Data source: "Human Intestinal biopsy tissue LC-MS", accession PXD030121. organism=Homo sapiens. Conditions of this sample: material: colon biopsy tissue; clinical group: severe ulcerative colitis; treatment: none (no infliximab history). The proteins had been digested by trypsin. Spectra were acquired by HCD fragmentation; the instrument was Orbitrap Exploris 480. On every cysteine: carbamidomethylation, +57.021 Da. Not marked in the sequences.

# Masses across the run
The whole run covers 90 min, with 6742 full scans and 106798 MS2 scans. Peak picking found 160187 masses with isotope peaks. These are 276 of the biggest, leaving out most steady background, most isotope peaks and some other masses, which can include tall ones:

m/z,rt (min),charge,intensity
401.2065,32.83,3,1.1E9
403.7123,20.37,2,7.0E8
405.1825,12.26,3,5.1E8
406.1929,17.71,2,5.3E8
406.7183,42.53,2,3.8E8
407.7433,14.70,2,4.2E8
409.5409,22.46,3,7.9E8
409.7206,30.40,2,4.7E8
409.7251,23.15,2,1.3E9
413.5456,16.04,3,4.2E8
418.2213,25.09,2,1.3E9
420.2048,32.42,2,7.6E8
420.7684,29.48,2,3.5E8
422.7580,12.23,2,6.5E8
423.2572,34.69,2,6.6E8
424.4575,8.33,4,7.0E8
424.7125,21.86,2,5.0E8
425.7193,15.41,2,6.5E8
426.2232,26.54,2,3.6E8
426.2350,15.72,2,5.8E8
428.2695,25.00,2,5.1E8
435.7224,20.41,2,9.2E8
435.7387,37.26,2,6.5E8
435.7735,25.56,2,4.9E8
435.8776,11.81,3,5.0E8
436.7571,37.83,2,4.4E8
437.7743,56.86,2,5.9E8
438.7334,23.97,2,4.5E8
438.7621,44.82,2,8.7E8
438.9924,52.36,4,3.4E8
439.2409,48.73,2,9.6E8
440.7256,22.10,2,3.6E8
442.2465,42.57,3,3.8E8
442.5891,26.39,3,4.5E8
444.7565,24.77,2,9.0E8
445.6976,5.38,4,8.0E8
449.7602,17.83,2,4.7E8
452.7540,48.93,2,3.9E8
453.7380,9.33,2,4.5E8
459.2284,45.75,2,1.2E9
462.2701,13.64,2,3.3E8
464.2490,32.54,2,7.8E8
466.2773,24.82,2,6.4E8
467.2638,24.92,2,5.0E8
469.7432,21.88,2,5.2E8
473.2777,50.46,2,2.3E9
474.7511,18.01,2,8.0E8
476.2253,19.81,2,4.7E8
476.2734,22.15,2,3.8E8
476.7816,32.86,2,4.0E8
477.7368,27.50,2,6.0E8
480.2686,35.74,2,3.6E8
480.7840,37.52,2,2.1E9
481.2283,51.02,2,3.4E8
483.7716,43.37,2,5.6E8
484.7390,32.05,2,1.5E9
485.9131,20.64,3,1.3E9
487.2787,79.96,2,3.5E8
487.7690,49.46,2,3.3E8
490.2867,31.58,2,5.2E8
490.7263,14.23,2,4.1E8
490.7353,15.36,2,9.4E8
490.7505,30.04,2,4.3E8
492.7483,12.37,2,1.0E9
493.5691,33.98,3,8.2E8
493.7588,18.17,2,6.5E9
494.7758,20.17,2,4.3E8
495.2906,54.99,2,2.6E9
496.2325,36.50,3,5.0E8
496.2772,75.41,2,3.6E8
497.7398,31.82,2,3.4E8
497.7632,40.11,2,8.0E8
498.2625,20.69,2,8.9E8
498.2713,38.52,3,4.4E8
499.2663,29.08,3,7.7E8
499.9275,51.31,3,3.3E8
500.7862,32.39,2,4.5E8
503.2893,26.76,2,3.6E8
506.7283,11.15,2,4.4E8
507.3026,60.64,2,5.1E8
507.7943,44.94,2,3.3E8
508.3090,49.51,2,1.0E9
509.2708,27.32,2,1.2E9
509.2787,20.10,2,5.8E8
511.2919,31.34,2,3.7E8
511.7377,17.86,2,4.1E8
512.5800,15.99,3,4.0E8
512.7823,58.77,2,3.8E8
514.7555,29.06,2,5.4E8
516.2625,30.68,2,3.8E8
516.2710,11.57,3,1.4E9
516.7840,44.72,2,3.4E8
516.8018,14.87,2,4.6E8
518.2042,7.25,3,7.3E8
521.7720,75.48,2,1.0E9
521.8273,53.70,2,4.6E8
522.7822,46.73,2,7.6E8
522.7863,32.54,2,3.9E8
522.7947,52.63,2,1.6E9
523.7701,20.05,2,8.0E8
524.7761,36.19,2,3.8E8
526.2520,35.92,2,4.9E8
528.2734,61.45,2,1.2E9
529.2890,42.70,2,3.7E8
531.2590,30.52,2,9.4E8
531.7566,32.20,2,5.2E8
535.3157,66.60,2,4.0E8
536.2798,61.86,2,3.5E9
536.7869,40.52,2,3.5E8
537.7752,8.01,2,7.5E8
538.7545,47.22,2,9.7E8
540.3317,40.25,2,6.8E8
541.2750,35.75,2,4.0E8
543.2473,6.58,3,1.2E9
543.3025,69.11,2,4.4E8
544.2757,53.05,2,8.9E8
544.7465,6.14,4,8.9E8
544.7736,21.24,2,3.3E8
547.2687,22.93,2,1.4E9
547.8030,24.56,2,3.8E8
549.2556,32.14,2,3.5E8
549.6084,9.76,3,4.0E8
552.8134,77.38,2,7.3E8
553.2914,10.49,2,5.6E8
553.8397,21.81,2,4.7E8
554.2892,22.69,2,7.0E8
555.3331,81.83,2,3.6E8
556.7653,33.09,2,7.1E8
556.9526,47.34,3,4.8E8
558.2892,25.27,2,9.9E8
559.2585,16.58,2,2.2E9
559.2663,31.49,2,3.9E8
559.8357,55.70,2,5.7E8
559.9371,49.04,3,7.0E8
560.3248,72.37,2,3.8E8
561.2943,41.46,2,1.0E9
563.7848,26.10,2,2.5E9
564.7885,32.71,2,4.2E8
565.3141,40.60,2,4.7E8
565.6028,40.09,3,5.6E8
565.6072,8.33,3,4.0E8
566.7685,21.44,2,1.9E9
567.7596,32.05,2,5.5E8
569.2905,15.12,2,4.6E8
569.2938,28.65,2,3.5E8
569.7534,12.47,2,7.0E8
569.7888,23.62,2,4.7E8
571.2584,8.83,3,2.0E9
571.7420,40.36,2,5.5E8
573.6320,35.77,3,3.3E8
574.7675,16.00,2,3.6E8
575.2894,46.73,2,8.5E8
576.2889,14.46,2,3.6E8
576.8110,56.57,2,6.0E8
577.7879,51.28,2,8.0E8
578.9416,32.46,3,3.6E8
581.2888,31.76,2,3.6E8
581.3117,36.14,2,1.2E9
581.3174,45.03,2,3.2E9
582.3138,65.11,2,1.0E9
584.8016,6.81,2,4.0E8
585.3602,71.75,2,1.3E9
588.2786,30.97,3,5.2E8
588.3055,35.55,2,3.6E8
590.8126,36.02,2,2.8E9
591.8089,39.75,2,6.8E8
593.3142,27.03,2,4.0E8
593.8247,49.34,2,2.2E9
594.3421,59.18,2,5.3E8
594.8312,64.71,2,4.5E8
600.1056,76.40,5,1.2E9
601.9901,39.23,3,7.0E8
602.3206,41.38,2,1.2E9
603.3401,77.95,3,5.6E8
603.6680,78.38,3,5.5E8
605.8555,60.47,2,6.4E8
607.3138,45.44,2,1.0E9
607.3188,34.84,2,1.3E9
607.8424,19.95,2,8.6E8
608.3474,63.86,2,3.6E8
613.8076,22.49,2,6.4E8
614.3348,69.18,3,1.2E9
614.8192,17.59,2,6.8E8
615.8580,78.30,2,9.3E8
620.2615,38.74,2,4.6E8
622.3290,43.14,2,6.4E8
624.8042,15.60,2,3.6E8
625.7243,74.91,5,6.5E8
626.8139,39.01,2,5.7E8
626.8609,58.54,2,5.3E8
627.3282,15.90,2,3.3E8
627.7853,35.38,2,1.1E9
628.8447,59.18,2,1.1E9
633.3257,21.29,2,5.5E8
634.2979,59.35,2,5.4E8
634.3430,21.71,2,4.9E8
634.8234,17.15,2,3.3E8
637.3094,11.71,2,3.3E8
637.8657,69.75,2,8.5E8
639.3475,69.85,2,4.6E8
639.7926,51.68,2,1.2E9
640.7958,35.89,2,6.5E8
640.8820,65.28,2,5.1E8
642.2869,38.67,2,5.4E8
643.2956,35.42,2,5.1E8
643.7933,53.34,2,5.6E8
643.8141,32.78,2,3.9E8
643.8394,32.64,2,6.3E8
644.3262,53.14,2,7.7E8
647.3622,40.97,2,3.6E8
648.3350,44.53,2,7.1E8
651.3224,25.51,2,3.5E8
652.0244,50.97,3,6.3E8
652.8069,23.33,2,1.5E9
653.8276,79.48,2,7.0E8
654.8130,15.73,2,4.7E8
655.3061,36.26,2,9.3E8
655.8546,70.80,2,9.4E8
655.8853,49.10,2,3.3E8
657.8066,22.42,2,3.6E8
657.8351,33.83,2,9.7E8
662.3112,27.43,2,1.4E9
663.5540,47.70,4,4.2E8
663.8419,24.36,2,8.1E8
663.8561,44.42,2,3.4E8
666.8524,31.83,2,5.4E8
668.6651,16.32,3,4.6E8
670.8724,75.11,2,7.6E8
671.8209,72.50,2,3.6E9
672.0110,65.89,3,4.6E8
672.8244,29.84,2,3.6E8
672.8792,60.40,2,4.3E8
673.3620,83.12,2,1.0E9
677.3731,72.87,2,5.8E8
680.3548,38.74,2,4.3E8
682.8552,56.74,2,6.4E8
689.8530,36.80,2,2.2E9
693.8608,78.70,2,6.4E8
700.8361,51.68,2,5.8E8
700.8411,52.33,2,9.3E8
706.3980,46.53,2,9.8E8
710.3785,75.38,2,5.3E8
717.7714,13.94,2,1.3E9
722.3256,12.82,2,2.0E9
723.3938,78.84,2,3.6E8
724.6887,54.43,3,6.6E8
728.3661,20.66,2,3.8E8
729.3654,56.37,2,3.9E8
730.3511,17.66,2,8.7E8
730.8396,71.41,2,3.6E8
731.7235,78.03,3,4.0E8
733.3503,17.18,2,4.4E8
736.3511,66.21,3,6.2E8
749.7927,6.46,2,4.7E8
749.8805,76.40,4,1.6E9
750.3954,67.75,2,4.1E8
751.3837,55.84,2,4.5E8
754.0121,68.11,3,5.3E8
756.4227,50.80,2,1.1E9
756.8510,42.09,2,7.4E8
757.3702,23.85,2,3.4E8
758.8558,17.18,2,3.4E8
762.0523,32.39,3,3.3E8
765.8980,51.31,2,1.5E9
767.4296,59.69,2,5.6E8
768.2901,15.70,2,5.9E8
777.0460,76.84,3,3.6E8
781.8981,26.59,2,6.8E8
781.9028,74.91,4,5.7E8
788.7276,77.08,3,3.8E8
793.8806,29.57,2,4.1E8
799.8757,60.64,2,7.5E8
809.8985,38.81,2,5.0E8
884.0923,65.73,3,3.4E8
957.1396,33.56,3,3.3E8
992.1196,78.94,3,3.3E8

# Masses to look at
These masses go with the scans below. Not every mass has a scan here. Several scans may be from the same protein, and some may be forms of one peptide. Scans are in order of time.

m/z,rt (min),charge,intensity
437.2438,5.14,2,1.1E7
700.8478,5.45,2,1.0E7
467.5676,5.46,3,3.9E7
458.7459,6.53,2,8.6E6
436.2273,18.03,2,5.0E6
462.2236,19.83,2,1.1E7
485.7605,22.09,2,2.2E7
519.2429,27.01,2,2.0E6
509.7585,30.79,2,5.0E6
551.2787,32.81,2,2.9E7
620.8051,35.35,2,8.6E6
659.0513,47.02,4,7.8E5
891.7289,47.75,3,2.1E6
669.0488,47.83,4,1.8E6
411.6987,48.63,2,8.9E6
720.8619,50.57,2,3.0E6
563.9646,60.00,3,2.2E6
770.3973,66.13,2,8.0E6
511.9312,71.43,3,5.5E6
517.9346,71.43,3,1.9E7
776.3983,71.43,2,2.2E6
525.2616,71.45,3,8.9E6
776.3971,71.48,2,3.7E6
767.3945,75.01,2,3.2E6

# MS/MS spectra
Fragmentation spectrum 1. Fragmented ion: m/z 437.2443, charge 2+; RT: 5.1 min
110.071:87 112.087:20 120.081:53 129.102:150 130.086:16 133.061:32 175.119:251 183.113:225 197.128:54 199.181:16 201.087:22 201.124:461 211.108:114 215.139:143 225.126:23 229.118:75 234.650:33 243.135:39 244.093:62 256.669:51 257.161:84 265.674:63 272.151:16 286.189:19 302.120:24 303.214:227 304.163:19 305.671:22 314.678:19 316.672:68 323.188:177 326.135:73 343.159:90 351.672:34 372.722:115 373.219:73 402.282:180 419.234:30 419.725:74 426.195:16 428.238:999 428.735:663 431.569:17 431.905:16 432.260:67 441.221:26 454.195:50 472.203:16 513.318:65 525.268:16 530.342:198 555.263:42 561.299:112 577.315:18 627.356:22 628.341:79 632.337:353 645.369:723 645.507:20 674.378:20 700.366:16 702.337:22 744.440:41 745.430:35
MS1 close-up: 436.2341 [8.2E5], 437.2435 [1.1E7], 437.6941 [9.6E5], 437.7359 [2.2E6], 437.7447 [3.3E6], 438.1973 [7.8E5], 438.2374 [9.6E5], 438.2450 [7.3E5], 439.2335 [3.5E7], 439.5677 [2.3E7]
Fragment assignments:
175.12	y1 +R
303.21	y2 +K
402.28	y3 +V
530.34	y4 +Q
265.67	y4²⁺
645.37	y5 +D
323.19	y5²⁺
744.44	y6 +V
372.72	y6²⁺
229.12	b2 +EV
472.20	b4 +DQ
286.19	y2-NH3
513.32	y4-NH3
257.16	y4-NH3²⁺
627.36	y5-H2O
628.34	y5-NH3
314.68	y5-NH3²⁺
211.11	b2-H2O
326.14	b3-H2O
454.20	b4-H2O
201.12	a2
428.24	precursor-H2O²⁺
428.74	precursor-NH3²⁺
244.09	int DQ
343.16	int VDQ
112.09	imm(R-NH3)
Suggested sequence: EVDQVKR
Posterior probability: 99%
From: Marginal zone B- and B1-cell-specific protein (MZB1, Q8WU39)

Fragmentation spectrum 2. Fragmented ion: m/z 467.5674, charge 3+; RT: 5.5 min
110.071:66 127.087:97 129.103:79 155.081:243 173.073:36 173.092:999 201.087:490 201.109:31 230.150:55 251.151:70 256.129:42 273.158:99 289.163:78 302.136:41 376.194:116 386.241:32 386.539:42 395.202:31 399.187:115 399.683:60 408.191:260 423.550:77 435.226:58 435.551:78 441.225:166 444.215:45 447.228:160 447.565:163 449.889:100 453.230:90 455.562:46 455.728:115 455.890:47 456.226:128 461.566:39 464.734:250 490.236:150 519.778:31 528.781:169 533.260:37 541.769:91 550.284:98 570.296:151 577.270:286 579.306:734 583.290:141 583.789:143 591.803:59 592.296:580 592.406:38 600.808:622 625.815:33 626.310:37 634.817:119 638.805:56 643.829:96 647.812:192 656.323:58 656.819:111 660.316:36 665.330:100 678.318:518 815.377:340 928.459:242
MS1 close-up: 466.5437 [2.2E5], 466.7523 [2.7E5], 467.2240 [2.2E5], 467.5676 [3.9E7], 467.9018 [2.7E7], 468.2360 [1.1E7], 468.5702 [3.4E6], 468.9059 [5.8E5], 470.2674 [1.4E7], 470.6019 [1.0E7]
Fragment assignments:
289.16	y3 +GGR
376.19	y4 +S
490.24	y5 +N
577.27	y6 +S
678.32	y7 +T
815.38	y8 +H
408.19	y8²⁺
928.46	y9 +L
464.73	y9²⁺
550.28	y10²⁺ +K(+43.01)
600.81	y11²⁺ +T
665.33	y12²⁺ +E
201.09	b2 +AE
302.14	b3 +T
399.19	y8-H2O²⁺
399.68	y8-NH3²⁺
455.73	y9-H2O²⁺
541.77	y10-NH3²⁺
591.80	y11-H2O²⁺
592.30	y11-NH3²⁺
656.32	y12-H2O²⁺
656.82	y12-NH3²⁺
447.23	b8-H2O²⁺
173.09	a2
461.57	precursor-H2O³⁺
251.15	int LH
273.16	int TK(+43.01)
386.24	int TK(+43.01)L
110.07	imm(H)
456.23	y9-H2O²⁺ M+1
Suggested sequence: AETK(+43.01)LHTSNSGGR
Posterior probability: 90%
From: Marginal zone B- and B1-cell-specific protein (MZB1, Q8WU39)

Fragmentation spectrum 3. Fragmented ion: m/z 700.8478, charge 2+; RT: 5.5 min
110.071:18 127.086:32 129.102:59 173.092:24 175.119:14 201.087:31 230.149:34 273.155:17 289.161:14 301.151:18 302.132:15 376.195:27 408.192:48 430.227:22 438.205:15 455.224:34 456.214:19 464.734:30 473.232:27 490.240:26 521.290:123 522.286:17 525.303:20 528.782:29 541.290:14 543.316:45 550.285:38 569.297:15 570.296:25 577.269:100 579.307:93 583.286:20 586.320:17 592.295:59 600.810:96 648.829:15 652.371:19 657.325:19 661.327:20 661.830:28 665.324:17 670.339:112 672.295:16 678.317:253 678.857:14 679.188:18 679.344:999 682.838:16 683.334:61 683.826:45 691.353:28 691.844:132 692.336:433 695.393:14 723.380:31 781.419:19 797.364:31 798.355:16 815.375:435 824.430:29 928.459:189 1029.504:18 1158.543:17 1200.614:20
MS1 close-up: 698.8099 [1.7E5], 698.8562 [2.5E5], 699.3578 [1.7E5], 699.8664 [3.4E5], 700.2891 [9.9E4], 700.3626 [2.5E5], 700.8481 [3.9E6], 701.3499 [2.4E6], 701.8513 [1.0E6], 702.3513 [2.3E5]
Same neutral mass as scan 2, in a different charge state and at about the same time. Shared peaks include that scan's y7, y8, y8²⁺, y9, y9²⁺, y10²⁺, y11²⁺ and y12²⁺.
Fragment assignments:
175.12	y1 +R
289.16	y3 +GG
376.20	y4 +S
490.24	y5 +N
577.27	y6 +S
678.32	y7 +T
815.38	y8 +H
408.19	y8²⁺
928.46	y9 +L
464.73	y9²⁺
550.29	y10²⁺ +K(+43.01)
1200.61	y11 +T
600.81	y11²⁺
665.32	y12²⁺ +E
201.09	b2 +AE
302.13	b3 +T
473.23	b4 +K(+43.01)
586.32	b5 +L
723.38	b6 +H
824.43	b7 +T
797.36	y8-H2O
798.36	y8-NH3
592.30	y11-NH3²⁺
455.22	b4-H2O
456.21	b4-NH3
569.30	b5-NH3
173.09	a2
691.84	precursor-H2O²⁺
692.34	precursor-NH3²⁺
273.16	int TK(+43.01)
110.07	imm(H)
Suggested sequence: AETK(+43.01)LHTSNSGGR
Posterior probability: 90%
From: Marginal zone B- and B1-cell-specific protein (MZB1, Q8WU39)

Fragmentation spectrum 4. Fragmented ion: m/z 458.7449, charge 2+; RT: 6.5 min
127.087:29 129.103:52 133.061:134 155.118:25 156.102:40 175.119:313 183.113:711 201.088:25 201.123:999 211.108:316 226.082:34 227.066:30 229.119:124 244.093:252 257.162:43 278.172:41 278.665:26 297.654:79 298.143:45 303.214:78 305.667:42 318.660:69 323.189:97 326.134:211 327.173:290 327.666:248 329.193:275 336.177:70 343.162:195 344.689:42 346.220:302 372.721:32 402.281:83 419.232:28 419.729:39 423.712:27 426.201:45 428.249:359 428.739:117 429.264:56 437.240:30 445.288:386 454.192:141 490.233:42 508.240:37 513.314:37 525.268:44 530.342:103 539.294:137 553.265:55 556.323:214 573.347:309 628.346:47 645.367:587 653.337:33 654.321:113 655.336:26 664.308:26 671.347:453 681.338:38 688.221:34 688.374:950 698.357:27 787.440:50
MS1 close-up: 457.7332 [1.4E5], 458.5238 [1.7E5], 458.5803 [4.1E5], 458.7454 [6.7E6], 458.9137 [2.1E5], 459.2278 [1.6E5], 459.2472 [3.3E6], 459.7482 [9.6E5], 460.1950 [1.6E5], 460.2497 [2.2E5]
Relative to scan 1, the neutral mass is about 43.00 Da heavier. Shared peaks include that scan's b2 and y1. Shifted by that mass, divided by the ion's charge: scan 1's y2 to 346.22, y3 to 445.29, y4 to 573.35, y5 to 688.37, y5²⁺ to 344.69.
Fragment assignments:
175.12	y1 +R
346.22	y2 +K(+43.01)
445.29	y3 +V
573.35	y4 +Q
688.37	y5 +D
344.69	y5²⁺
787.44	y6 +V
229.12	b2 +EV
329.19	y2-NH3
556.32	y4-NH3
278.67	y4-NH3²⁺
671.35	y5-NH3
336.18	y5-NH3²⁺
211.11	b2-H2O
326.13	b3-H2O
454.19	b4-H2O
553.27	b5-H2O
201.12	a2
244.09	int DQ
343.16	int VDQ
Suggested sequence: EVDQVK(+43.01)R
Posterior probability: 90%
From: Marginal zone B- and B1-cell-specific protein (MZB1, Q8WU39)

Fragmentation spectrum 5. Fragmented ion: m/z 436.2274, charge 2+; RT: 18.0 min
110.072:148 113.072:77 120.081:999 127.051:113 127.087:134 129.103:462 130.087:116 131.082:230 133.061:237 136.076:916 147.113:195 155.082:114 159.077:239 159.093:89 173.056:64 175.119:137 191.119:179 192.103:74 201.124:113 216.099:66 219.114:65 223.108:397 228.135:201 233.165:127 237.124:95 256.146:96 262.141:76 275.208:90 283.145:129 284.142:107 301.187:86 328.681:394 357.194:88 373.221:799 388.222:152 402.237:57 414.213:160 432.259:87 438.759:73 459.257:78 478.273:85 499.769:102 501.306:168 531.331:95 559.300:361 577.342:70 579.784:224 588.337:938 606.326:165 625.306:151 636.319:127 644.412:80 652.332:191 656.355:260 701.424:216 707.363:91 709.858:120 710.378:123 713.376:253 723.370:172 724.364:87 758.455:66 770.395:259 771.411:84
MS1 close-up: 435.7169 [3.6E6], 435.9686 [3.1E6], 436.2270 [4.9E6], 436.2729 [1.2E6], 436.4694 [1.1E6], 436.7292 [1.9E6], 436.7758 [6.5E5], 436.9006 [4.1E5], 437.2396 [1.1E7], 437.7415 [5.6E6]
Fragment assignments:
175.12	y1 +R
373.22	y3 +PT
559.30	y4 +W
656.36	y5 +P
328.68	y5²⁺
713.38	y6 +G
357.19	y6²⁺
770.40	y7 +G
159.08	b2 +TG
216.10	b3 +G
131.08	a2
159.09	imm(W)
Suggested sequence: TGGPWPTR
Posterior probability: 99%
From: Marginal zone B- and B1-cell-specific protein (MZB1, Q8WU39)

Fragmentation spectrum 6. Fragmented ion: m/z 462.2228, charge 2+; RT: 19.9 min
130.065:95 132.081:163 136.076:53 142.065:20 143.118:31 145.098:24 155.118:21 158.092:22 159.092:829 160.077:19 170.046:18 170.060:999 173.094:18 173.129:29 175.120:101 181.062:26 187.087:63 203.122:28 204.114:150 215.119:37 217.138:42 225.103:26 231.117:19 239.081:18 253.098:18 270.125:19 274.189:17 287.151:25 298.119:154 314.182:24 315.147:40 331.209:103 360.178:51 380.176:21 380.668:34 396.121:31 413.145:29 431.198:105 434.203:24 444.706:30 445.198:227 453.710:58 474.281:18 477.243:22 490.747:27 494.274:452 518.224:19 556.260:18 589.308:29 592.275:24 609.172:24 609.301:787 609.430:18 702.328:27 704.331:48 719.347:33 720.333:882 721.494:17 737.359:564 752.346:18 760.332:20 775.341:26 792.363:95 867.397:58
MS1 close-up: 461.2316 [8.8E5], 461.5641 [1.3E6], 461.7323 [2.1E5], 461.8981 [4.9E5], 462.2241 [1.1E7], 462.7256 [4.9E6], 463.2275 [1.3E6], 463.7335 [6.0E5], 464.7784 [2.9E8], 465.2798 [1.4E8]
Fragment assignments:
175.12	y1 +R
274.19	y2 +V
331.21	y3 +G
494.27	y4 +Y
609.30	y5 +D
737.36	y6 +Q
315.15	b2 +WQ
158.09	y1-NH3
314.18	y3-NH3
477.24	y4-NH3
592.28	y5-NH3
719.35	y6-H2O
720.33	y6-NH3
360.18	y6-H2O²⁺
298.12	b2-NH3
413.15	b3-NH3
287.15	a2
453.71	precursor-NH3²⁺
136.08	imm(Y)
159.09	imm(W)
Suggested sequence: WQDYGVR
Posterior probability: 99%
From: Marginal zone B- and B1-cell-specific protein (MZB1, Q8WU39)

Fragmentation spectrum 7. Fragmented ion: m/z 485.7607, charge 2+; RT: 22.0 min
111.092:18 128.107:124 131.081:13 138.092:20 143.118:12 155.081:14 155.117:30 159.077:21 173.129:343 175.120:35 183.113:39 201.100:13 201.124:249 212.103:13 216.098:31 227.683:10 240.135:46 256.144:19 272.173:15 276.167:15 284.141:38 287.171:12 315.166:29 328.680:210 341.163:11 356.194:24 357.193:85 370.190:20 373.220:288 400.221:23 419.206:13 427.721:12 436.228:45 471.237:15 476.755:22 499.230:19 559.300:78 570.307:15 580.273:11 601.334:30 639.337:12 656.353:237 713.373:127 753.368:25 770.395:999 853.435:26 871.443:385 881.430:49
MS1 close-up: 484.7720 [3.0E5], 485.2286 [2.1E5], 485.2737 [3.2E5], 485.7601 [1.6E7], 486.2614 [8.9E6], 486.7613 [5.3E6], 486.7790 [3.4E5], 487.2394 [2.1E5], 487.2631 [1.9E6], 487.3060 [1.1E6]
Compared with scan 5, the neutral mass is about 99.07 Da heavier. Recurring here: scan 5's y1, y3, y4, y5, y5²⁺, y6, y6²⁺ and y7. Shifted by that mass: that scan's b3 to 315.17 (b4 here).
Fragment assignments:
175.12	y1 +R
276.17	y2 +T
373.22	y3 +P
559.30	y4 +W
656.35	y5 +P
328.68	y5²⁺
713.37	y6 +G
357.19	y6²⁺
770.40	y7 +G
871.44	y8 +T
436.23	y8²⁺
201.12	b2 +VT
315.17	b4 +GG
356.19	y3-NH3
753.37	y7-NH3
853.44	y8-H2O
183.11	b2-H2O
240.14	b3-H2O
173.13	a2
287.17	a4
476.76	precursor-H2O²⁺
131.08	int TG-CO
155.08	int GP
159.08	int TG
212.10	int GGP
216.10	int TGG
256.14	int PW-CO
284.14	int PW
341.16	int GPW
Suggested sequence: VTGGPWPTR
Posterior probability: 99%
From: Marginal zone B- and B1-cell-specific protein (MZB1, Q8WU39)

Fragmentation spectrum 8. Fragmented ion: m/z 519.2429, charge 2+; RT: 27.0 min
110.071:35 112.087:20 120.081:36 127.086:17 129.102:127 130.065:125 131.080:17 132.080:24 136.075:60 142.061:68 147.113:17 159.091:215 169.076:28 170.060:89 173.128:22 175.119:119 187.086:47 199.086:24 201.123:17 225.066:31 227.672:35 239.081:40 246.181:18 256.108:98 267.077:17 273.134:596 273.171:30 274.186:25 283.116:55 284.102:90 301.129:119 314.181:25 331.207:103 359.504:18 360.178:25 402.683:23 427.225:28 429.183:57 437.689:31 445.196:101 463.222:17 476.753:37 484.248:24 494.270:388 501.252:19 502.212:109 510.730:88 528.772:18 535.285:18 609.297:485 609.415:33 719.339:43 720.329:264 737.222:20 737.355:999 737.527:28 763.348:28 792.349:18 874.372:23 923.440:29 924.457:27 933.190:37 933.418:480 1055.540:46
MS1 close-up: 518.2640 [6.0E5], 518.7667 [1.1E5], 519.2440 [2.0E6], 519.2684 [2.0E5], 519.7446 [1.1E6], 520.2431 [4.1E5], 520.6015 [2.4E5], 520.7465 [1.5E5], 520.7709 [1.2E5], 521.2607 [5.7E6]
Relative to scan 6, the neutral mass is about 114.04 Da heavier. The peaks in common include scan 6's y1, y2, y3, y4, y5 and y6. Shifted by that mass: scan 6's b2 to 429.18 (b3 here).
Fragment assignments:
175.12	y1 +R
274.19	y2 +V
331.21	y3 +G
494.27	y4 +Y
609.30	y5 +D
737.36	y6 +Q
923.44	y7 +W
301.13	b2 +NW
429.18	b3 +Q
314.18	y3-NH3
719.34	y6-H2O
720.33	y6-NH3
360.18	y6-H2O²⁺
283.12	b2-H2O
284.10	b2-NH3
273.13	a2
510.73	precursor-NH3²⁺
112.09	imm(R-NH3)
136.08	imm(Y)
159.09	imm(W)
Suggested sequence: NWQDYGVR
Posterior probability: 99%
From: Marginal zone B- and B1-cell-specific protein (MZB1, Q8WU39)

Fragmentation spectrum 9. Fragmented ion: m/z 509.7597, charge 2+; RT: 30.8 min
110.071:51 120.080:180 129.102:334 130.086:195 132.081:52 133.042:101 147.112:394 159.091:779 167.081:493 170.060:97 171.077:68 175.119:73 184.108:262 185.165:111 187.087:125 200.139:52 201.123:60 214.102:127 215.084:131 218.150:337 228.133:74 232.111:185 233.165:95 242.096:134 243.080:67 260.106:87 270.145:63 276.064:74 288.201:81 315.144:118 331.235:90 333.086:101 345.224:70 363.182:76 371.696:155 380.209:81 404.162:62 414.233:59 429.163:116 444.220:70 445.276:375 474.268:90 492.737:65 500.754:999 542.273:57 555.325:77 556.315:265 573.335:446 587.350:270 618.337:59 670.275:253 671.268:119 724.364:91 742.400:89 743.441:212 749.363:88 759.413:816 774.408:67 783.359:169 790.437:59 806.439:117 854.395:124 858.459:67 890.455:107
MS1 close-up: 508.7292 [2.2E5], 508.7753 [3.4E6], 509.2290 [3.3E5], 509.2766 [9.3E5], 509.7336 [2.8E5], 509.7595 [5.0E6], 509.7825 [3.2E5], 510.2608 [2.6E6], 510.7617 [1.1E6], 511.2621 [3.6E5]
Fragment assignments:
147.11	y1 +K
218.15	y2 +A
331.24	y3 +L
445.28	y4 +N
573.34	y5 +Q
759.41	y6 +W
380.21	y6²⁺
890.46	y7 +M
260.11	b2 +QM
129.10	y1-H2O
130.09	y1-NH3
200.14	y2-H2O
201.12	y2-NH3
371.70	y6-NH3²⁺
242.10	b2-H2O
243.08	b2-NH3
429.16	b3-NH3
670.28	b5-H2O
783.36	b6-H2O
854.40	b7-H2O
232.11	a2
500.75	precursor-H2O²⁺
228.13	int NL
315.14	int WQ
542.27	int WQNL
159.09	imm(W)
Suggested sequence: QMWQNLAK
Posterior probability: 99%
From: Marginal zone B- and B1-cell-specific protein (MZB1, Q8WU39)

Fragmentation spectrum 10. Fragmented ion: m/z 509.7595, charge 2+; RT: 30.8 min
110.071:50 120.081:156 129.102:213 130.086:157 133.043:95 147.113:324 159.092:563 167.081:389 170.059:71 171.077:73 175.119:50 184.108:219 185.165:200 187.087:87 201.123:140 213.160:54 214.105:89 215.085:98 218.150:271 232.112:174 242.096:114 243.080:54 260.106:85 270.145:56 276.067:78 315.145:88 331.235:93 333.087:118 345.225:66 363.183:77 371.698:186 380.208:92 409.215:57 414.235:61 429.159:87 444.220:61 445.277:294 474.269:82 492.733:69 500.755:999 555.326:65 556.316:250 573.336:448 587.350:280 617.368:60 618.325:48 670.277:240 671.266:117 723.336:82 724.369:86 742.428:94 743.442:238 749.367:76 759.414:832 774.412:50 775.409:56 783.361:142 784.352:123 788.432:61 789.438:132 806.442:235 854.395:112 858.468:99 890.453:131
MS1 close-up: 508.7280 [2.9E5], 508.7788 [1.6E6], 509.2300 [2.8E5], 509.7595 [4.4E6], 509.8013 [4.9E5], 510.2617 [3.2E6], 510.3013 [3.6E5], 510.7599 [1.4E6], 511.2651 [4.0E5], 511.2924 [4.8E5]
The same precursor as scan 9 and at about the same time. Recurring here: that scan's y1, y2, y3, y4, y5, y6, y6²⁺ and y7.
Fragment assignments:
147.11	y1 +K
218.15	y2 +A
331.24	y3 +L
445.28	y4 +N
573.34	y5 +Q
759.41	y6 +W
380.21	y6²⁺
890.45	y7 +M
260.11	b2 +QM
129.10	y1-H2O
130.09	y1-NH3
201.12	y2-NH3
371.70	y6-NH3²⁺
242.10	b2-H2O
243.08	b2-NH3
429.16	b3-NH3
670.28	b5-H2O
671.27	b5-NH3
783.36	b6-H2O
784.35	b6-NH3
854.40	b7-H2O
232.11	a2
500.76	precursor-H2O²⁺
315.15	int WQ
159.09	imm(W)
Suggested sequence: QMWQNLAK
Posterior probability: 99%
From: Marginal zone B- and B1-cell-specific protein (MZB1, Q8WU39)

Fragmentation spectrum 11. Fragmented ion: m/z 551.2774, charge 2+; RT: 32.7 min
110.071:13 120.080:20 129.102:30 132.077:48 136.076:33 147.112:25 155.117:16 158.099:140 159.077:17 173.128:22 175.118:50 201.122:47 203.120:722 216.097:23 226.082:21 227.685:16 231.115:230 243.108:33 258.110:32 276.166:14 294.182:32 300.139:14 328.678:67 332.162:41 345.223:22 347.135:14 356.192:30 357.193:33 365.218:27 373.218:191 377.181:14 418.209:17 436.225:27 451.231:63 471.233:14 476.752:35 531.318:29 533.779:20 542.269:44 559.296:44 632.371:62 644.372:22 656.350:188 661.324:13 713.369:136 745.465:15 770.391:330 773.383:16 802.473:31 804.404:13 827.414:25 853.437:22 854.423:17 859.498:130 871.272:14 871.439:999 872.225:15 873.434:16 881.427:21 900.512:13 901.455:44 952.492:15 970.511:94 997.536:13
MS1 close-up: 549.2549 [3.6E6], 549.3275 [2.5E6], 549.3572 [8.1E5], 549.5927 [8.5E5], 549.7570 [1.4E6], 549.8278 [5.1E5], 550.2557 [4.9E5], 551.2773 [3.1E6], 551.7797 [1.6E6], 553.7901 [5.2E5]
Against scan 7, this peptide measures about 131.03 Da heavier. The peaks in common include that scan's y3, y4, y5, y5²⁺, y6, y7, y8 and y8²⁺. Shifted by that mass: scan 7's b2 to 332.16 (b3 here).
Fragment assignments:
175.12	y1 +R
276.17	y2 +T
373.22	y3 +P
559.30	y4 +W
656.35	y5 +P
328.68	y5²⁺
713.37	y6 +G
770.39	y7 +G
871.44	y8 +T
436.23	y8²⁺
970.51	y9 +V
231.12	b2 +MV
332.16	b3 +T
356.19	y3-NH3
853.44	y8-H2O
952.49	y9-H2O
476.75	y9-H2O²⁺
203.12	a2
542.27	precursor-H2O²⁺
159.08	int TG
173.13	int VT-CO
201.12	int VT
216.10	int TGG
Suggested sequence: MVTGGPWPTR
Posterior probability: 99%
From: Marginal zone B- and B1-cell-specific protein (MZB1, Q8WU39)

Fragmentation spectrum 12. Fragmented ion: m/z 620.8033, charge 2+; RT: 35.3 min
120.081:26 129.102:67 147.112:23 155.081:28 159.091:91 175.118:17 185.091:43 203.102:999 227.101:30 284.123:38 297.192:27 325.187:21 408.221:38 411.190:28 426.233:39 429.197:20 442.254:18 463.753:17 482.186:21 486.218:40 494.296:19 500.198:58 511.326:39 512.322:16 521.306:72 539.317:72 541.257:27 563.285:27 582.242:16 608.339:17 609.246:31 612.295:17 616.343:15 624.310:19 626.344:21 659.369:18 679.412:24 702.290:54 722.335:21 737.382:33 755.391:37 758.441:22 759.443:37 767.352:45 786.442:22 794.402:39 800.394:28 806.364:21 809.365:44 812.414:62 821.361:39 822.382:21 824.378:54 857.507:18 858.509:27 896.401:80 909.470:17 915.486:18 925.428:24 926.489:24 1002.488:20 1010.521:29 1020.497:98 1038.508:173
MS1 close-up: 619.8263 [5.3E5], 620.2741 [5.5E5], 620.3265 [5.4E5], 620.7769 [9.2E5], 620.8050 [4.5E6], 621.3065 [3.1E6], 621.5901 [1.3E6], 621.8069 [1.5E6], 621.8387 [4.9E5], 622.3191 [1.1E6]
Fragment assignments:
203.10	y2 +PS
429.20	y4 +PE
486.22	y5 +G
702.29	y7 +SE
426.23	b5
539.32	b6 +L
626.34	b7 +S
755.39	b8 +E
812.41	b9 +G
909.47	b10 +P
1038.51	b11 +E
185.09	y2-H2O
411.19	y4-H2O
408.22	b5-H2O
521.31	b6-H2O
608.34	b7-H2O
737.38	b8-H2O
794.40	b9-H2O
1020.50	b11-H2O
511.33	a6
612.30	precursor-NH3²⁺
155.08	int GP
227.10	int PE
284.12	int EGP
325.19	int GPGL
541.26	int PGLSEG
Suggested sequence: LTGPGLSEGPEPS
Posterior probability: 99%
From: Marginal zone B- and B1-cell-specific protein (MZB1, Q8WU39)

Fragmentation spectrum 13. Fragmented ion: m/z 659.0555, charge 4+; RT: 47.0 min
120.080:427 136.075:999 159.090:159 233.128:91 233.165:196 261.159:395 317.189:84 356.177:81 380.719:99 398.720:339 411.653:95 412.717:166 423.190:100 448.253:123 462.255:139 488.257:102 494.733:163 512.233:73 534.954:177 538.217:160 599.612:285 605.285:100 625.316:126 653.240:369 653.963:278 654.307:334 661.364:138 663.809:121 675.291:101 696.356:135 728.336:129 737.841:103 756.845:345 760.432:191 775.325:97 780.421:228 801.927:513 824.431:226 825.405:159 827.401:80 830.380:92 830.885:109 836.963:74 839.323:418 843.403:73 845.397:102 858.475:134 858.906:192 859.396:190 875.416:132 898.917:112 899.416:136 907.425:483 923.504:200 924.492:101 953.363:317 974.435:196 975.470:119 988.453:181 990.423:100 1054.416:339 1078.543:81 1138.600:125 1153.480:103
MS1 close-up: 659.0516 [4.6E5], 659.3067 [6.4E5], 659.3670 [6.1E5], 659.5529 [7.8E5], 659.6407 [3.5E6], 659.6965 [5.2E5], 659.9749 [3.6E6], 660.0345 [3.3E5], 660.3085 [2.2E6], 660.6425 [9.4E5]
Fragment assignments:
488.26	y4
625.32	y5 +H
696.36	y6 +A
825.41	y7 +E
988.45	y8 +Y
494.73	y8²⁺
663.81	y11²⁺ +D(-18.01)QI
728.34	y12²⁺ +E
756.85	y13²⁺ +G
830.38	y14²⁺ +F
512.23	b4
675.29	b5 +Y
845.40	b7 +LG
974.44	b8 +E
120.08	imm(F)
136.08	imm(Y)
830.89	y14²⁺ M+1
Suggested sequence: TCLHYLGEFGED(-18.01)QIYEAHQQGR
Posterior probability: 80%
From: Marginal zone B- and B1-cell-specific protein (MZB1, Q8WU39), if the peptide is right

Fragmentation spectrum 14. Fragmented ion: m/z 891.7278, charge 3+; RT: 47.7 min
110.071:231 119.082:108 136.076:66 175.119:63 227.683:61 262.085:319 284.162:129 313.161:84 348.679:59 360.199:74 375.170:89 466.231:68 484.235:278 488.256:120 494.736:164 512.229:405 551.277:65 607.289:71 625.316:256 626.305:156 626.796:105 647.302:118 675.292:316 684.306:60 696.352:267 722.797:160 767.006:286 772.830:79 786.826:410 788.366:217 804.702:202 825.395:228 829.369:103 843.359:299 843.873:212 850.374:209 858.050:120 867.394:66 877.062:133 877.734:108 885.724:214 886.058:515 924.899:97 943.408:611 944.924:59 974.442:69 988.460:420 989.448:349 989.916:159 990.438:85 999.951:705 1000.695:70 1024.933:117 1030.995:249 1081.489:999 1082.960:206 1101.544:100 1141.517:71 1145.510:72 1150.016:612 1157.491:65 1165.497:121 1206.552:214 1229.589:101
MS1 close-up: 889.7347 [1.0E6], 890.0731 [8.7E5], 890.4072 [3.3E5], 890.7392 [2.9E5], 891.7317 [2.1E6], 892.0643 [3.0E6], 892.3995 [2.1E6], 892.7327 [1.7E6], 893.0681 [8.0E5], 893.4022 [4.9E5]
Fragment assignments:
175.12	y1 +R
360.20	y3 +QG
488.26	y4 +Q
625.32	y5 +H
313.16	y5²⁺
696.35	y6 +A
348.68	y6²⁺
825.40	y7 +E
988.46	y8 +Y
494.74	y8²⁺
1101.54	y9 +I
551.28	y9²⁺
1229.59	y10 +Q
850.37	y14²⁺
943.41	y16²⁺ +GE
999.95	y17²⁺ +L
1081.49	y18²⁺ +Y
1150.02	y19²⁺ +H
767.01	y19³⁺
1206.55	y20²⁺ +L
804.70	y20³⁺
858.05	y21³⁺ +C
262.09	b2 +TC
375.17	b3 +L
512.23	b4 +H
675.29	b5 +Y
788.37	b6 +L
974.44	b8 +GE
722.80	b12²⁺
786.83	b13²⁺ +Q
843.36	b14²⁺ +I
924.90	b15²⁺ +Y
1024.93	b17²⁺ +EA
1157.49	b19²⁺ +HQ
484.24	a4
647.30	a5
885.72	precursor-H2O³⁺
886.06	precursor-NH3³⁺
110.07	imm(H)
136.08	imm(Y)
Suggested sequence: TCLHYLGEFGEDQIYEAHQQGR with a sodium ion in place of a proton (+21.982 Da) (unlocalised)
Posterior probability: 90%
From: Marginal zone B- and B1-cell-specific protein (MZB1, Q8WU39)

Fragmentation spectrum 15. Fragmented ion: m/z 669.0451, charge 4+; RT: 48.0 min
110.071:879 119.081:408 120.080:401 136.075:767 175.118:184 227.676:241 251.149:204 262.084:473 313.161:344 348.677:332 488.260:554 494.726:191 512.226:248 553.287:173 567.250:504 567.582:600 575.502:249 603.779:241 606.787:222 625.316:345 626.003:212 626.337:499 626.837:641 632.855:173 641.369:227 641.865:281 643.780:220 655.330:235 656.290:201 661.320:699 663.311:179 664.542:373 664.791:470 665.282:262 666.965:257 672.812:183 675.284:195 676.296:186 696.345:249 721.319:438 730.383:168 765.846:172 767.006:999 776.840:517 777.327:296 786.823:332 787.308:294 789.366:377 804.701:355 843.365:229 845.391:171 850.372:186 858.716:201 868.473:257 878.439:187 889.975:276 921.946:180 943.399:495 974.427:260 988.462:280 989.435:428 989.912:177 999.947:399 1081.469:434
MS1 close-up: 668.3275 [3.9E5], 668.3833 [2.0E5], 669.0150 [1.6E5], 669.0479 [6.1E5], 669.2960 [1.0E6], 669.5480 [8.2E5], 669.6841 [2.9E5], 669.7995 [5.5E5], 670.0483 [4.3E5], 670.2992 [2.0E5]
Same neutral mass as scan 14, at another charge and at about the same time. A modification may sit on another residue here, which would move the fragments between the two sites. The peaks in common include that scan's y8, y8²⁺, y14²⁺, y16²⁺, y17²⁺, y18²⁺, y19³⁺ and y20³⁺.
Fragment assignments:
175.12	y1 +R
488.26	y4 +QQG
625.32	y5 +H
313.16	y5²⁺
696.35	y6 +A
348.68	y6²⁺
988.46	y8 +YE
494.73	y8²⁺
672.81	y11²⁺ +DQI
776.84	y13²⁺ +GE(+21.98)
850.37	y14²⁺ +F
567.25	y14³⁺
943.40	y16²⁺ +GE
999.95	y17²⁺ +L
666.97	y17³⁺
1081.47	y18²⁺ +Y
721.32	y18³⁺
767.01	y19³⁺ +H
804.70	y20³⁺ +L
603.78	y20⁴⁺
643.78	y21⁴⁺ +C
262.08	b2 +TC
512.23	b4 +LH
675.28	b5 +Y
845.39	b7 +LG
974.43	b8 +E
665.28	b11²⁺ +FGE(+21.98)
786.82	b13²⁺ +DQ
843.37	b14²⁺ +I
989.44	b16²⁺ +YE
606.79	y10-NH3²⁺
664.54	precursor-H2O⁴⁺
664.79	precursor-NH3⁴⁺
251.15	int LH
110.07	imm(H)
120.08	imm(F)
136.08	imm(Y)
567.58	y14³⁺ M+1
Suggested sequence: TCLHYLGEFGEDQIYEAHQQGR plus a sodium ion in place of a proton (+21.982 Da), site not determined
Posterior probability: 90%
From: Marginal zone B- and B1-cell-specific protein (MZB1, Q8WU39)

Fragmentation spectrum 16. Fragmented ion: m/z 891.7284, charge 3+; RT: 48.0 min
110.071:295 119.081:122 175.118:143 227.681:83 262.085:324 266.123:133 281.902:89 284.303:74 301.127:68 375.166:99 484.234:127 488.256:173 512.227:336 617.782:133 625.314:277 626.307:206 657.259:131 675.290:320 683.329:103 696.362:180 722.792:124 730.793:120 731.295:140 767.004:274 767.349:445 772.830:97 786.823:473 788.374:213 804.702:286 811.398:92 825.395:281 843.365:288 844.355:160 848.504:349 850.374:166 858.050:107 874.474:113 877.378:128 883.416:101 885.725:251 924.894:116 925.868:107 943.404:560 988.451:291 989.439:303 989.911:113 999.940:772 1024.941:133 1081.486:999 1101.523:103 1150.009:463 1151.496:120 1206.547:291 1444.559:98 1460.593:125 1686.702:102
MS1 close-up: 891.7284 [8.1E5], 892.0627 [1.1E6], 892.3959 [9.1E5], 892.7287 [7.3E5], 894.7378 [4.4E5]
Same precursor as scan 14 and at about the same time. A modification may sit on another residue here, which would move the fragments between the two sites. The peaks in common include that scan's y16²⁺, y17²⁺, y18²⁺, y19²⁺, y19³⁺, y20²⁺, y20³⁺ and y21³⁺.
Fragment assignments:
175.12	y1 +R
488.26	y4 +QQG
625.31	y5 +H
825.40	y7 +EA
988.45	y8 +Y
850.37	y14²⁺
943.40	y16²⁺ +GE
999.94	y17²⁺ +L
1081.49	y18²⁺ +Y
1150.01	y19²⁺ +H
767.00	y19³⁺
1206.55	y20²⁺ +L
804.70	y20³⁺
858.05	y21³⁺ +C
262.09	b2 +TC
375.17	b3 +L
512.23	b4 +H
675.29	b5 +Y
788.37	b6 +L
722.79	b12²⁺
786.82	b13²⁺ +Q
843.37	b14²⁺ +I
924.89	b15²⁺ +Y
1024.94	b17²⁺ +EA
484.23	a4
885.73	precursor-H2O³⁺
266.12	int HQ
301.13	int HY
110.07	imm(H)
Suggested sequence: TCLHYLGEFGEDQIYEAHQQGR + a sodium ion in place of a proton (+21.982 Da) (site open)
Posterior probability: 90%
From: Marginal zone B- and B1-cell-specific protein (MZB1, Q8WU39)

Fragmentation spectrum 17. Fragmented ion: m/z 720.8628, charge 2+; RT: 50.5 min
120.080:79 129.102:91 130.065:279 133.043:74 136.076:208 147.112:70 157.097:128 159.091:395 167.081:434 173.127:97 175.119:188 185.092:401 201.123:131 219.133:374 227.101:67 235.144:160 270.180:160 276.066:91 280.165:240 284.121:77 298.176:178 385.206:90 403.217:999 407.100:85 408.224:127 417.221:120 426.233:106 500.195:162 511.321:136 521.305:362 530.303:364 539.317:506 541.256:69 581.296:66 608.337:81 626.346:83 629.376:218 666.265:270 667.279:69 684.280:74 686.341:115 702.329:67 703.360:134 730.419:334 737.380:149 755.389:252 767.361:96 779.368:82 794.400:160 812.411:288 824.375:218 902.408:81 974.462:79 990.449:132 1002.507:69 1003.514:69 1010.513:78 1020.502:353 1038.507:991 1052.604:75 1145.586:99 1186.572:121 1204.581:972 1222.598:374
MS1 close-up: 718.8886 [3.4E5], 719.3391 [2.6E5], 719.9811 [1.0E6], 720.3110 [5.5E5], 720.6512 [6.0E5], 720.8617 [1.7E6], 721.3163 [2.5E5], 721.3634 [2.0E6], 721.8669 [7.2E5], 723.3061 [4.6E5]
Compared with scan 12, this peptide measures about 200.12 Da heavier. Shared peaks include scan 12's b5, b6, b7, b8, b9 and b11. Moved by the same mass: scan 12's y2 to 403.22 (y4 here), y7 to 902.41 (y9 here).
Fragment assignments:
219.13	y2 +IS
403.22	y4 +PS
902.41	y9
426.23	b5
539.32	b6 +L
626.35	b7 +S
755.39	b8 +E
812.41	b9 +G
1038.51	b11 +PE
1222.60	b13 +PS
201.12	y2-H2O
385.21	y4-H2O
408.22	b5-H2O
521.31	b6-H2O
608.34	b7-H2O
737.38	b8-H2O
794.40	b9-H2O
1020.50	b11-H2O
1204.58	b13-H2O
511.32	a6
1010.51	a11
157.10	int PS-CO
167.08	int PS-H2O
185.09	int PS
227.10	int PE
280.17	int PSI-H2O
284.12	int EGP
298.18	int PSI
541.26	int PGLSEG
Suggested sequence: LTGPGLSEGPEPSIS
Posterior probability: 99%
From: Marginal zone B- and B1-cell-specific protein (MZB1, Q8WU39)

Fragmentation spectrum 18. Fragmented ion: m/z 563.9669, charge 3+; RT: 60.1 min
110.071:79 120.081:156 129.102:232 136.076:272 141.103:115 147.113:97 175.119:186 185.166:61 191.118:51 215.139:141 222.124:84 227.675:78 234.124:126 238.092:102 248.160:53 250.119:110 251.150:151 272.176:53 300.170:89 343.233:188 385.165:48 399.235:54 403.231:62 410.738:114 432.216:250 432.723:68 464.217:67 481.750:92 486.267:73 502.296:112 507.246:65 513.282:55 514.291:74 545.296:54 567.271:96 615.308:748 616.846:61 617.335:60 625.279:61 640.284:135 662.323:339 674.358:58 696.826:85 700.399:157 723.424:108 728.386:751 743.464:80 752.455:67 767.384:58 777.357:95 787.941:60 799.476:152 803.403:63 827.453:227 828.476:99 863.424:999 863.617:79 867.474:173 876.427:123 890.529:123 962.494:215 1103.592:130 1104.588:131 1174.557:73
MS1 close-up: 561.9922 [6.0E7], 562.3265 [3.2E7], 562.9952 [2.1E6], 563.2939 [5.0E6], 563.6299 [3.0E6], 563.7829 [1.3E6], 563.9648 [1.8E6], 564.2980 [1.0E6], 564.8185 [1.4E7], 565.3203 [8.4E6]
Fragment assignments:
175.12	y1 +R
403.23	y3 +LD
502.30	y4 +V
617.34	y5 +D
863.42	y7 +YT(-18.01)
432.22	y7²⁺
962.49	y8 +V
481.75	y8²⁺
767.38	y13²⁺
399.24	b3 +REL
486.27	b4 +S
615.31	b5 +E
728.39	b6 +L
827.45	b7 +V
191.12	b3-H2O²⁺
700.40	a6
136.08	imm(Y)
Suggested sequence: RELSELVYT(-18.01)DVLDR
Posterior probability: 70%
Not ruled out: RELSELVYTD(-18.01)VLDR [15%]
The doubt is over which residue is modified.
From: Marginal zone B- and B1-cell-specific protein (MZB1, Q8WU39)

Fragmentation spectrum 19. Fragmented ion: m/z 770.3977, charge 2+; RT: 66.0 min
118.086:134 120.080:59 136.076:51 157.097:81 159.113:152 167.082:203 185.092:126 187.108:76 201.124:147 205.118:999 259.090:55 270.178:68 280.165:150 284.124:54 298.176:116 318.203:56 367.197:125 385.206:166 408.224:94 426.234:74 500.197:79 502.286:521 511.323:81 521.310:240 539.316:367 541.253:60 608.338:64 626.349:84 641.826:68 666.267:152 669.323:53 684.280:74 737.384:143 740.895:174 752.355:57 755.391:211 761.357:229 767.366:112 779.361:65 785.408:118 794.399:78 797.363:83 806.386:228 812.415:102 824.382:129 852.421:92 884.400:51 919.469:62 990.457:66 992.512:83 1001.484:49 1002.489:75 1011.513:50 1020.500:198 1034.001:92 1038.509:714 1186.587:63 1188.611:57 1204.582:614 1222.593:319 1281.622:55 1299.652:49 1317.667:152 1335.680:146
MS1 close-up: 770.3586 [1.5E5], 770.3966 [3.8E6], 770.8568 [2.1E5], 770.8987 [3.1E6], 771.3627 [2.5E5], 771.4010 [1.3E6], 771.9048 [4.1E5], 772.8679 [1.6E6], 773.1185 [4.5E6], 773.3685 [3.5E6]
Compared with scan 17, the neutral mass is about 99.07 Da heavier. The peaks in common include scan 17's b5, b6, b7, b8, b9, b11 and b13. Shifted by that mass: that scan's y2 to 318.20 (y3 here), y4 to 502.29 (y5 here), y9 to 1001.48 (y10 here).
Fragment assignments:
118.09	y1 +V
205.12	y2 +S
318.20	y3 +I
502.29	y5 +PS
785.41	y8 +GPE
1001.48	y10 +SE
426.23	b5
539.32	b6 +L
626.35	b7 +S
755.39	b8 +E
812.42	b9 +G
1038.51	b11 +PE
1222.59	b13 +PS
1335.68	b14 +I
187.11	y2-H2O
408.22	b5-H2O
521.31	b6-H2O
608.34	b7-H2O
737.38	b8-H2O
794.40	b9-H2O
1020.50	b11-H2O
1204.58	b13-H2O
1317.67	b14-H2O
511.32	a6
157.10	int PS-CO
167.08	int PS-H2O
185.09	int PS
201.12	int LS
280.17	int PSI-H2O
284.12	int EGP
298.18	int PSI
385.21	int PSIS
Suggested sequence: LTGPGLSEGPEPSISV
Posterior probability: 99%
From: Marginal zone B- and B1-cell-specific protein (MZB1, Q8WU39)

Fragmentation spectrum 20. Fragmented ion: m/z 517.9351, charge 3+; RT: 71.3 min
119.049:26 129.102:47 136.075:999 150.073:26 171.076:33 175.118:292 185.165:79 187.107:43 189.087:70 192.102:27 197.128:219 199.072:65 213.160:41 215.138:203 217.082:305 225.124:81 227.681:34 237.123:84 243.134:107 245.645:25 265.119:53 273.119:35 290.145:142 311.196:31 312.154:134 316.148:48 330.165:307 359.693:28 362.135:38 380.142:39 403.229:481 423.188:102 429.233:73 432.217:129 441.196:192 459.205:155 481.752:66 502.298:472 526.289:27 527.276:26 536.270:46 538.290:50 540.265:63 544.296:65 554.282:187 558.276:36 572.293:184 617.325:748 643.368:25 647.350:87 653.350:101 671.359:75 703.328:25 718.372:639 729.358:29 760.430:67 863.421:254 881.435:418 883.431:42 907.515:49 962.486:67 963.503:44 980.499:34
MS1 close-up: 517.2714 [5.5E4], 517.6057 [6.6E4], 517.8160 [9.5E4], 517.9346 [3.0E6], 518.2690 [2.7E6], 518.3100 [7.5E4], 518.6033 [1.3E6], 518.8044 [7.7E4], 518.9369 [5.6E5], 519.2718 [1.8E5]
Fragment assignments:
175.12	y1 +R
290.15	y2 +D
403.23	y3 +L
502.30	y4 +V
617.33	y5 +D
718.37	y6 +T
359.69	y6²⁺
881.44	y7 +Y
980.50	y8 +V
243.13	b2 +EL
330.17	b3 +S
459.21	b4 +E
572.29	b5 +L
671.36	b6 +V
273.12	y2-NH3
863.42	y7-H2O
432.22	y7-H2O²⁺
962.49	y8-H2O
481.75	y8-H2O²⁺
538.29	y9-H2O²⁺
225.12	b2-H2O
312.15	b3-H2O
441.20	b4-H2O
554.28	b5-H2O
653.35	b6-H2O
215.14	a2
544.30	a5
643.37	a6
185.17	int LV-CO
189.09	int SE-CO
199.07	int SE-H2O
213.16	int LV
217.08	int SE
237.12	int YT-CO
265.12	int YT
316.15	int TDV
362.14	int YTD-H2O
380.14	int YTD
429.23	int SELV
136.08	imm(Y)
Suggested sequence: ELSELVYTDVLDR
Posterior probability: 99%
From: Marginal zone B- and B1-cell-specific protein (MZB1, Q8WU39)

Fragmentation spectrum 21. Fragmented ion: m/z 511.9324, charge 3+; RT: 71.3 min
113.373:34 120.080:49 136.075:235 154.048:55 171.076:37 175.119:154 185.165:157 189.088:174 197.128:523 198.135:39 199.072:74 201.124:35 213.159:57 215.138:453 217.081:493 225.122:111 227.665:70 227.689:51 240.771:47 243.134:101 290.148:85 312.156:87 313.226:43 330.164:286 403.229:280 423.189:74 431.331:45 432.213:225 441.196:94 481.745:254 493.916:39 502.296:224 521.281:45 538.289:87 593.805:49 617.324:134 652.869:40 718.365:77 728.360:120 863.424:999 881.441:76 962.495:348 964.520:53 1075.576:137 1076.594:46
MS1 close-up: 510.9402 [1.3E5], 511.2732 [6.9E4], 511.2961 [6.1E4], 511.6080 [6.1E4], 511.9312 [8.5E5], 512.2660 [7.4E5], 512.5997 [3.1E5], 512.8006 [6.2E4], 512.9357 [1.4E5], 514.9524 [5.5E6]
Fragment assignments: none
Suggested sequence: none found

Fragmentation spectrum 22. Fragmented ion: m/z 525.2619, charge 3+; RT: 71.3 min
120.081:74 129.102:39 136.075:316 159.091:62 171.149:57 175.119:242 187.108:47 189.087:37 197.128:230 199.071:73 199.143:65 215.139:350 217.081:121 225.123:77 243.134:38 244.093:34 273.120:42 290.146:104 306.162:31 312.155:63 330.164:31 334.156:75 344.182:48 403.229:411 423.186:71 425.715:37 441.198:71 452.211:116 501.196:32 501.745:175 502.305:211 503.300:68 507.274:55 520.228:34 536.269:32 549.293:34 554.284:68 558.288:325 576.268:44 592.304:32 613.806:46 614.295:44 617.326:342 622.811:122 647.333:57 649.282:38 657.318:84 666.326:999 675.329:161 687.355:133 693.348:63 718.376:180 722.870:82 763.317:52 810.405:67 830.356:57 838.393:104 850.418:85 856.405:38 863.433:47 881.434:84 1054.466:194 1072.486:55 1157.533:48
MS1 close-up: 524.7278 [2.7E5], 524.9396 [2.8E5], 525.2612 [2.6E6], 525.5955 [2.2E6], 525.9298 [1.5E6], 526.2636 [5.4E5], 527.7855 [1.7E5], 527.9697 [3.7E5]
Fragment assignments: none
Suggested sequence: unidentified

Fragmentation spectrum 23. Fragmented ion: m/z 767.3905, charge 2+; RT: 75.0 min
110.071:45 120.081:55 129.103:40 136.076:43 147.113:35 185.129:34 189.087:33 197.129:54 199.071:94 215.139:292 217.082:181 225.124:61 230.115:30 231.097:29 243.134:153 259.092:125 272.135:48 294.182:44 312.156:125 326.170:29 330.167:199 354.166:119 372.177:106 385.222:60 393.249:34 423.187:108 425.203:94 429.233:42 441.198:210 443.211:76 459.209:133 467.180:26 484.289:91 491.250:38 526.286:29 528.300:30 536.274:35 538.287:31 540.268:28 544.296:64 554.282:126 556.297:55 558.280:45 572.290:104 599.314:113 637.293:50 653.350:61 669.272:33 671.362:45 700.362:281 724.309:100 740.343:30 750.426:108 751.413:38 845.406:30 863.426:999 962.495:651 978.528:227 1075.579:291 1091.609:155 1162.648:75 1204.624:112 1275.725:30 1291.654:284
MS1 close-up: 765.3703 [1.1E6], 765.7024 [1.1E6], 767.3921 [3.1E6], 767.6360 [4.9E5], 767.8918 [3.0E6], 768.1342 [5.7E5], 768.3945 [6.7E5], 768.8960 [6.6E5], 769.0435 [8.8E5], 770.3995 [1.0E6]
Compared with scan 20, the neutral mass is about 18.02 Da lighter. Shared peaks include scan 20's b2, b3, b4, b5 and b6. Moved by the same mass: scan 20's y2 to 272.14, y3 to 385.22, y4 to 484.29, y5 to 599.31, y6 to 700.36.
Fragment assignments:
272.14	y2 +D(-18.01)R
385.22	y3 +L
484.29	y4 +V
599.31	y5 +D
700.36	y6 +T
863.43	y7 +Y
962.50	y8 +V
1075.58	y9 +L
1204.62	y10 +E
1291.65	y11 +S
243.13	b2 +EL
330.17	b3 +S
459.21	b4 +E
572.29	b5 +L
671.36	b6 +V
225.12	b2-H2O
312.16	b3-H2O
441.20	b4-H2O
554.28	b5-H2O
653.35	b6-H2O
215.14	a2
544.30	a5
189.09	int SE-CO
199.07	int SE-H2O
217.08	int SE
425.20	int DVLD(-18.01)
429.23	int SELV
136.08	imm(Y)
Suggested sequence: ELSELVYTDVLD(-18.01)R
Posterior probability: 85%
From: Marginal zone B- and B1-cell-specific protein (MZB1, Q8WU39)

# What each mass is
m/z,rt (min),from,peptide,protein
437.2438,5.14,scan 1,EVDQVKR,MZB1
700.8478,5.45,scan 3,AETK(+43.01)LHTSNSGGR,MZB1
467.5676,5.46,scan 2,AETK(+43.01)LHTSNSGGR,MZB1
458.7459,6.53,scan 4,EVDQVK(+43.01)R,MZB1
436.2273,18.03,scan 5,TGGPWPTR,MZB1
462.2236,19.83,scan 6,WQDYGVR,MZB1
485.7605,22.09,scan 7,VTGGPWPTR,MZB1
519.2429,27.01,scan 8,NWQDYGVR,MZB1
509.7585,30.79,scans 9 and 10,QMWQNLAK,MZB1
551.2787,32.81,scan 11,MVTGGPWPTR,MZB1
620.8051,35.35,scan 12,LTGPGLSEGPEPS,MZB1
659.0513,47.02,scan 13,TCLHYLGEFGED(-18.01)QIYEAHQQGR (uncertain),"MZB1, if the peptide is right"
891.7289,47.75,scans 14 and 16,"TCLHYLGEFGEDQIYEAHQQGR plus a sodium ion in place of a proton (+21.982 Da), site not determined",MZB1
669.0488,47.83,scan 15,TCLHYLGEFGEDQIYEAHQQGR with a sodium ion in place of a proton (+21.982 Da); the site is not settled,MZB1
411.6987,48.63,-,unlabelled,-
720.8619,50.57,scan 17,LTGPGLSEGPEPSIS,MZB1
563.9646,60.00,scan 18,RELSELVYT(-18.01)DVLDR (site uncertain),MZB1
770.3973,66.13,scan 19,LTGPGLSEGPEPSISV,MZB1
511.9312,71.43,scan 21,unlabelled,-
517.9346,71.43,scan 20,ELSELVYTDVLDR,MZB1
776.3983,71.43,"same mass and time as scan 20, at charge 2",ELSELVYTDVLDR,MZB1
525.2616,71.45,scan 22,unlabelled,-
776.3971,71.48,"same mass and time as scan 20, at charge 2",ELSELVYTDVLDR,MZB1
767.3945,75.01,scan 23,ELSELVYTDVLD(-18.01)R,MZB1

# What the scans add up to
- Scans 1, 2, 3, 4, 5, 6, 7, 8, 9, 10, 11, 12, 14, 15, 16, 17, 18, 19, 20 and 23: 14 peptides of Marginal zone B- and B1-cell-specific protein (MZB1, Q8WU39). These scans cover residues 59-93, 98-138 and 142-163 of its 189 residues. Scan 13 may belong here too.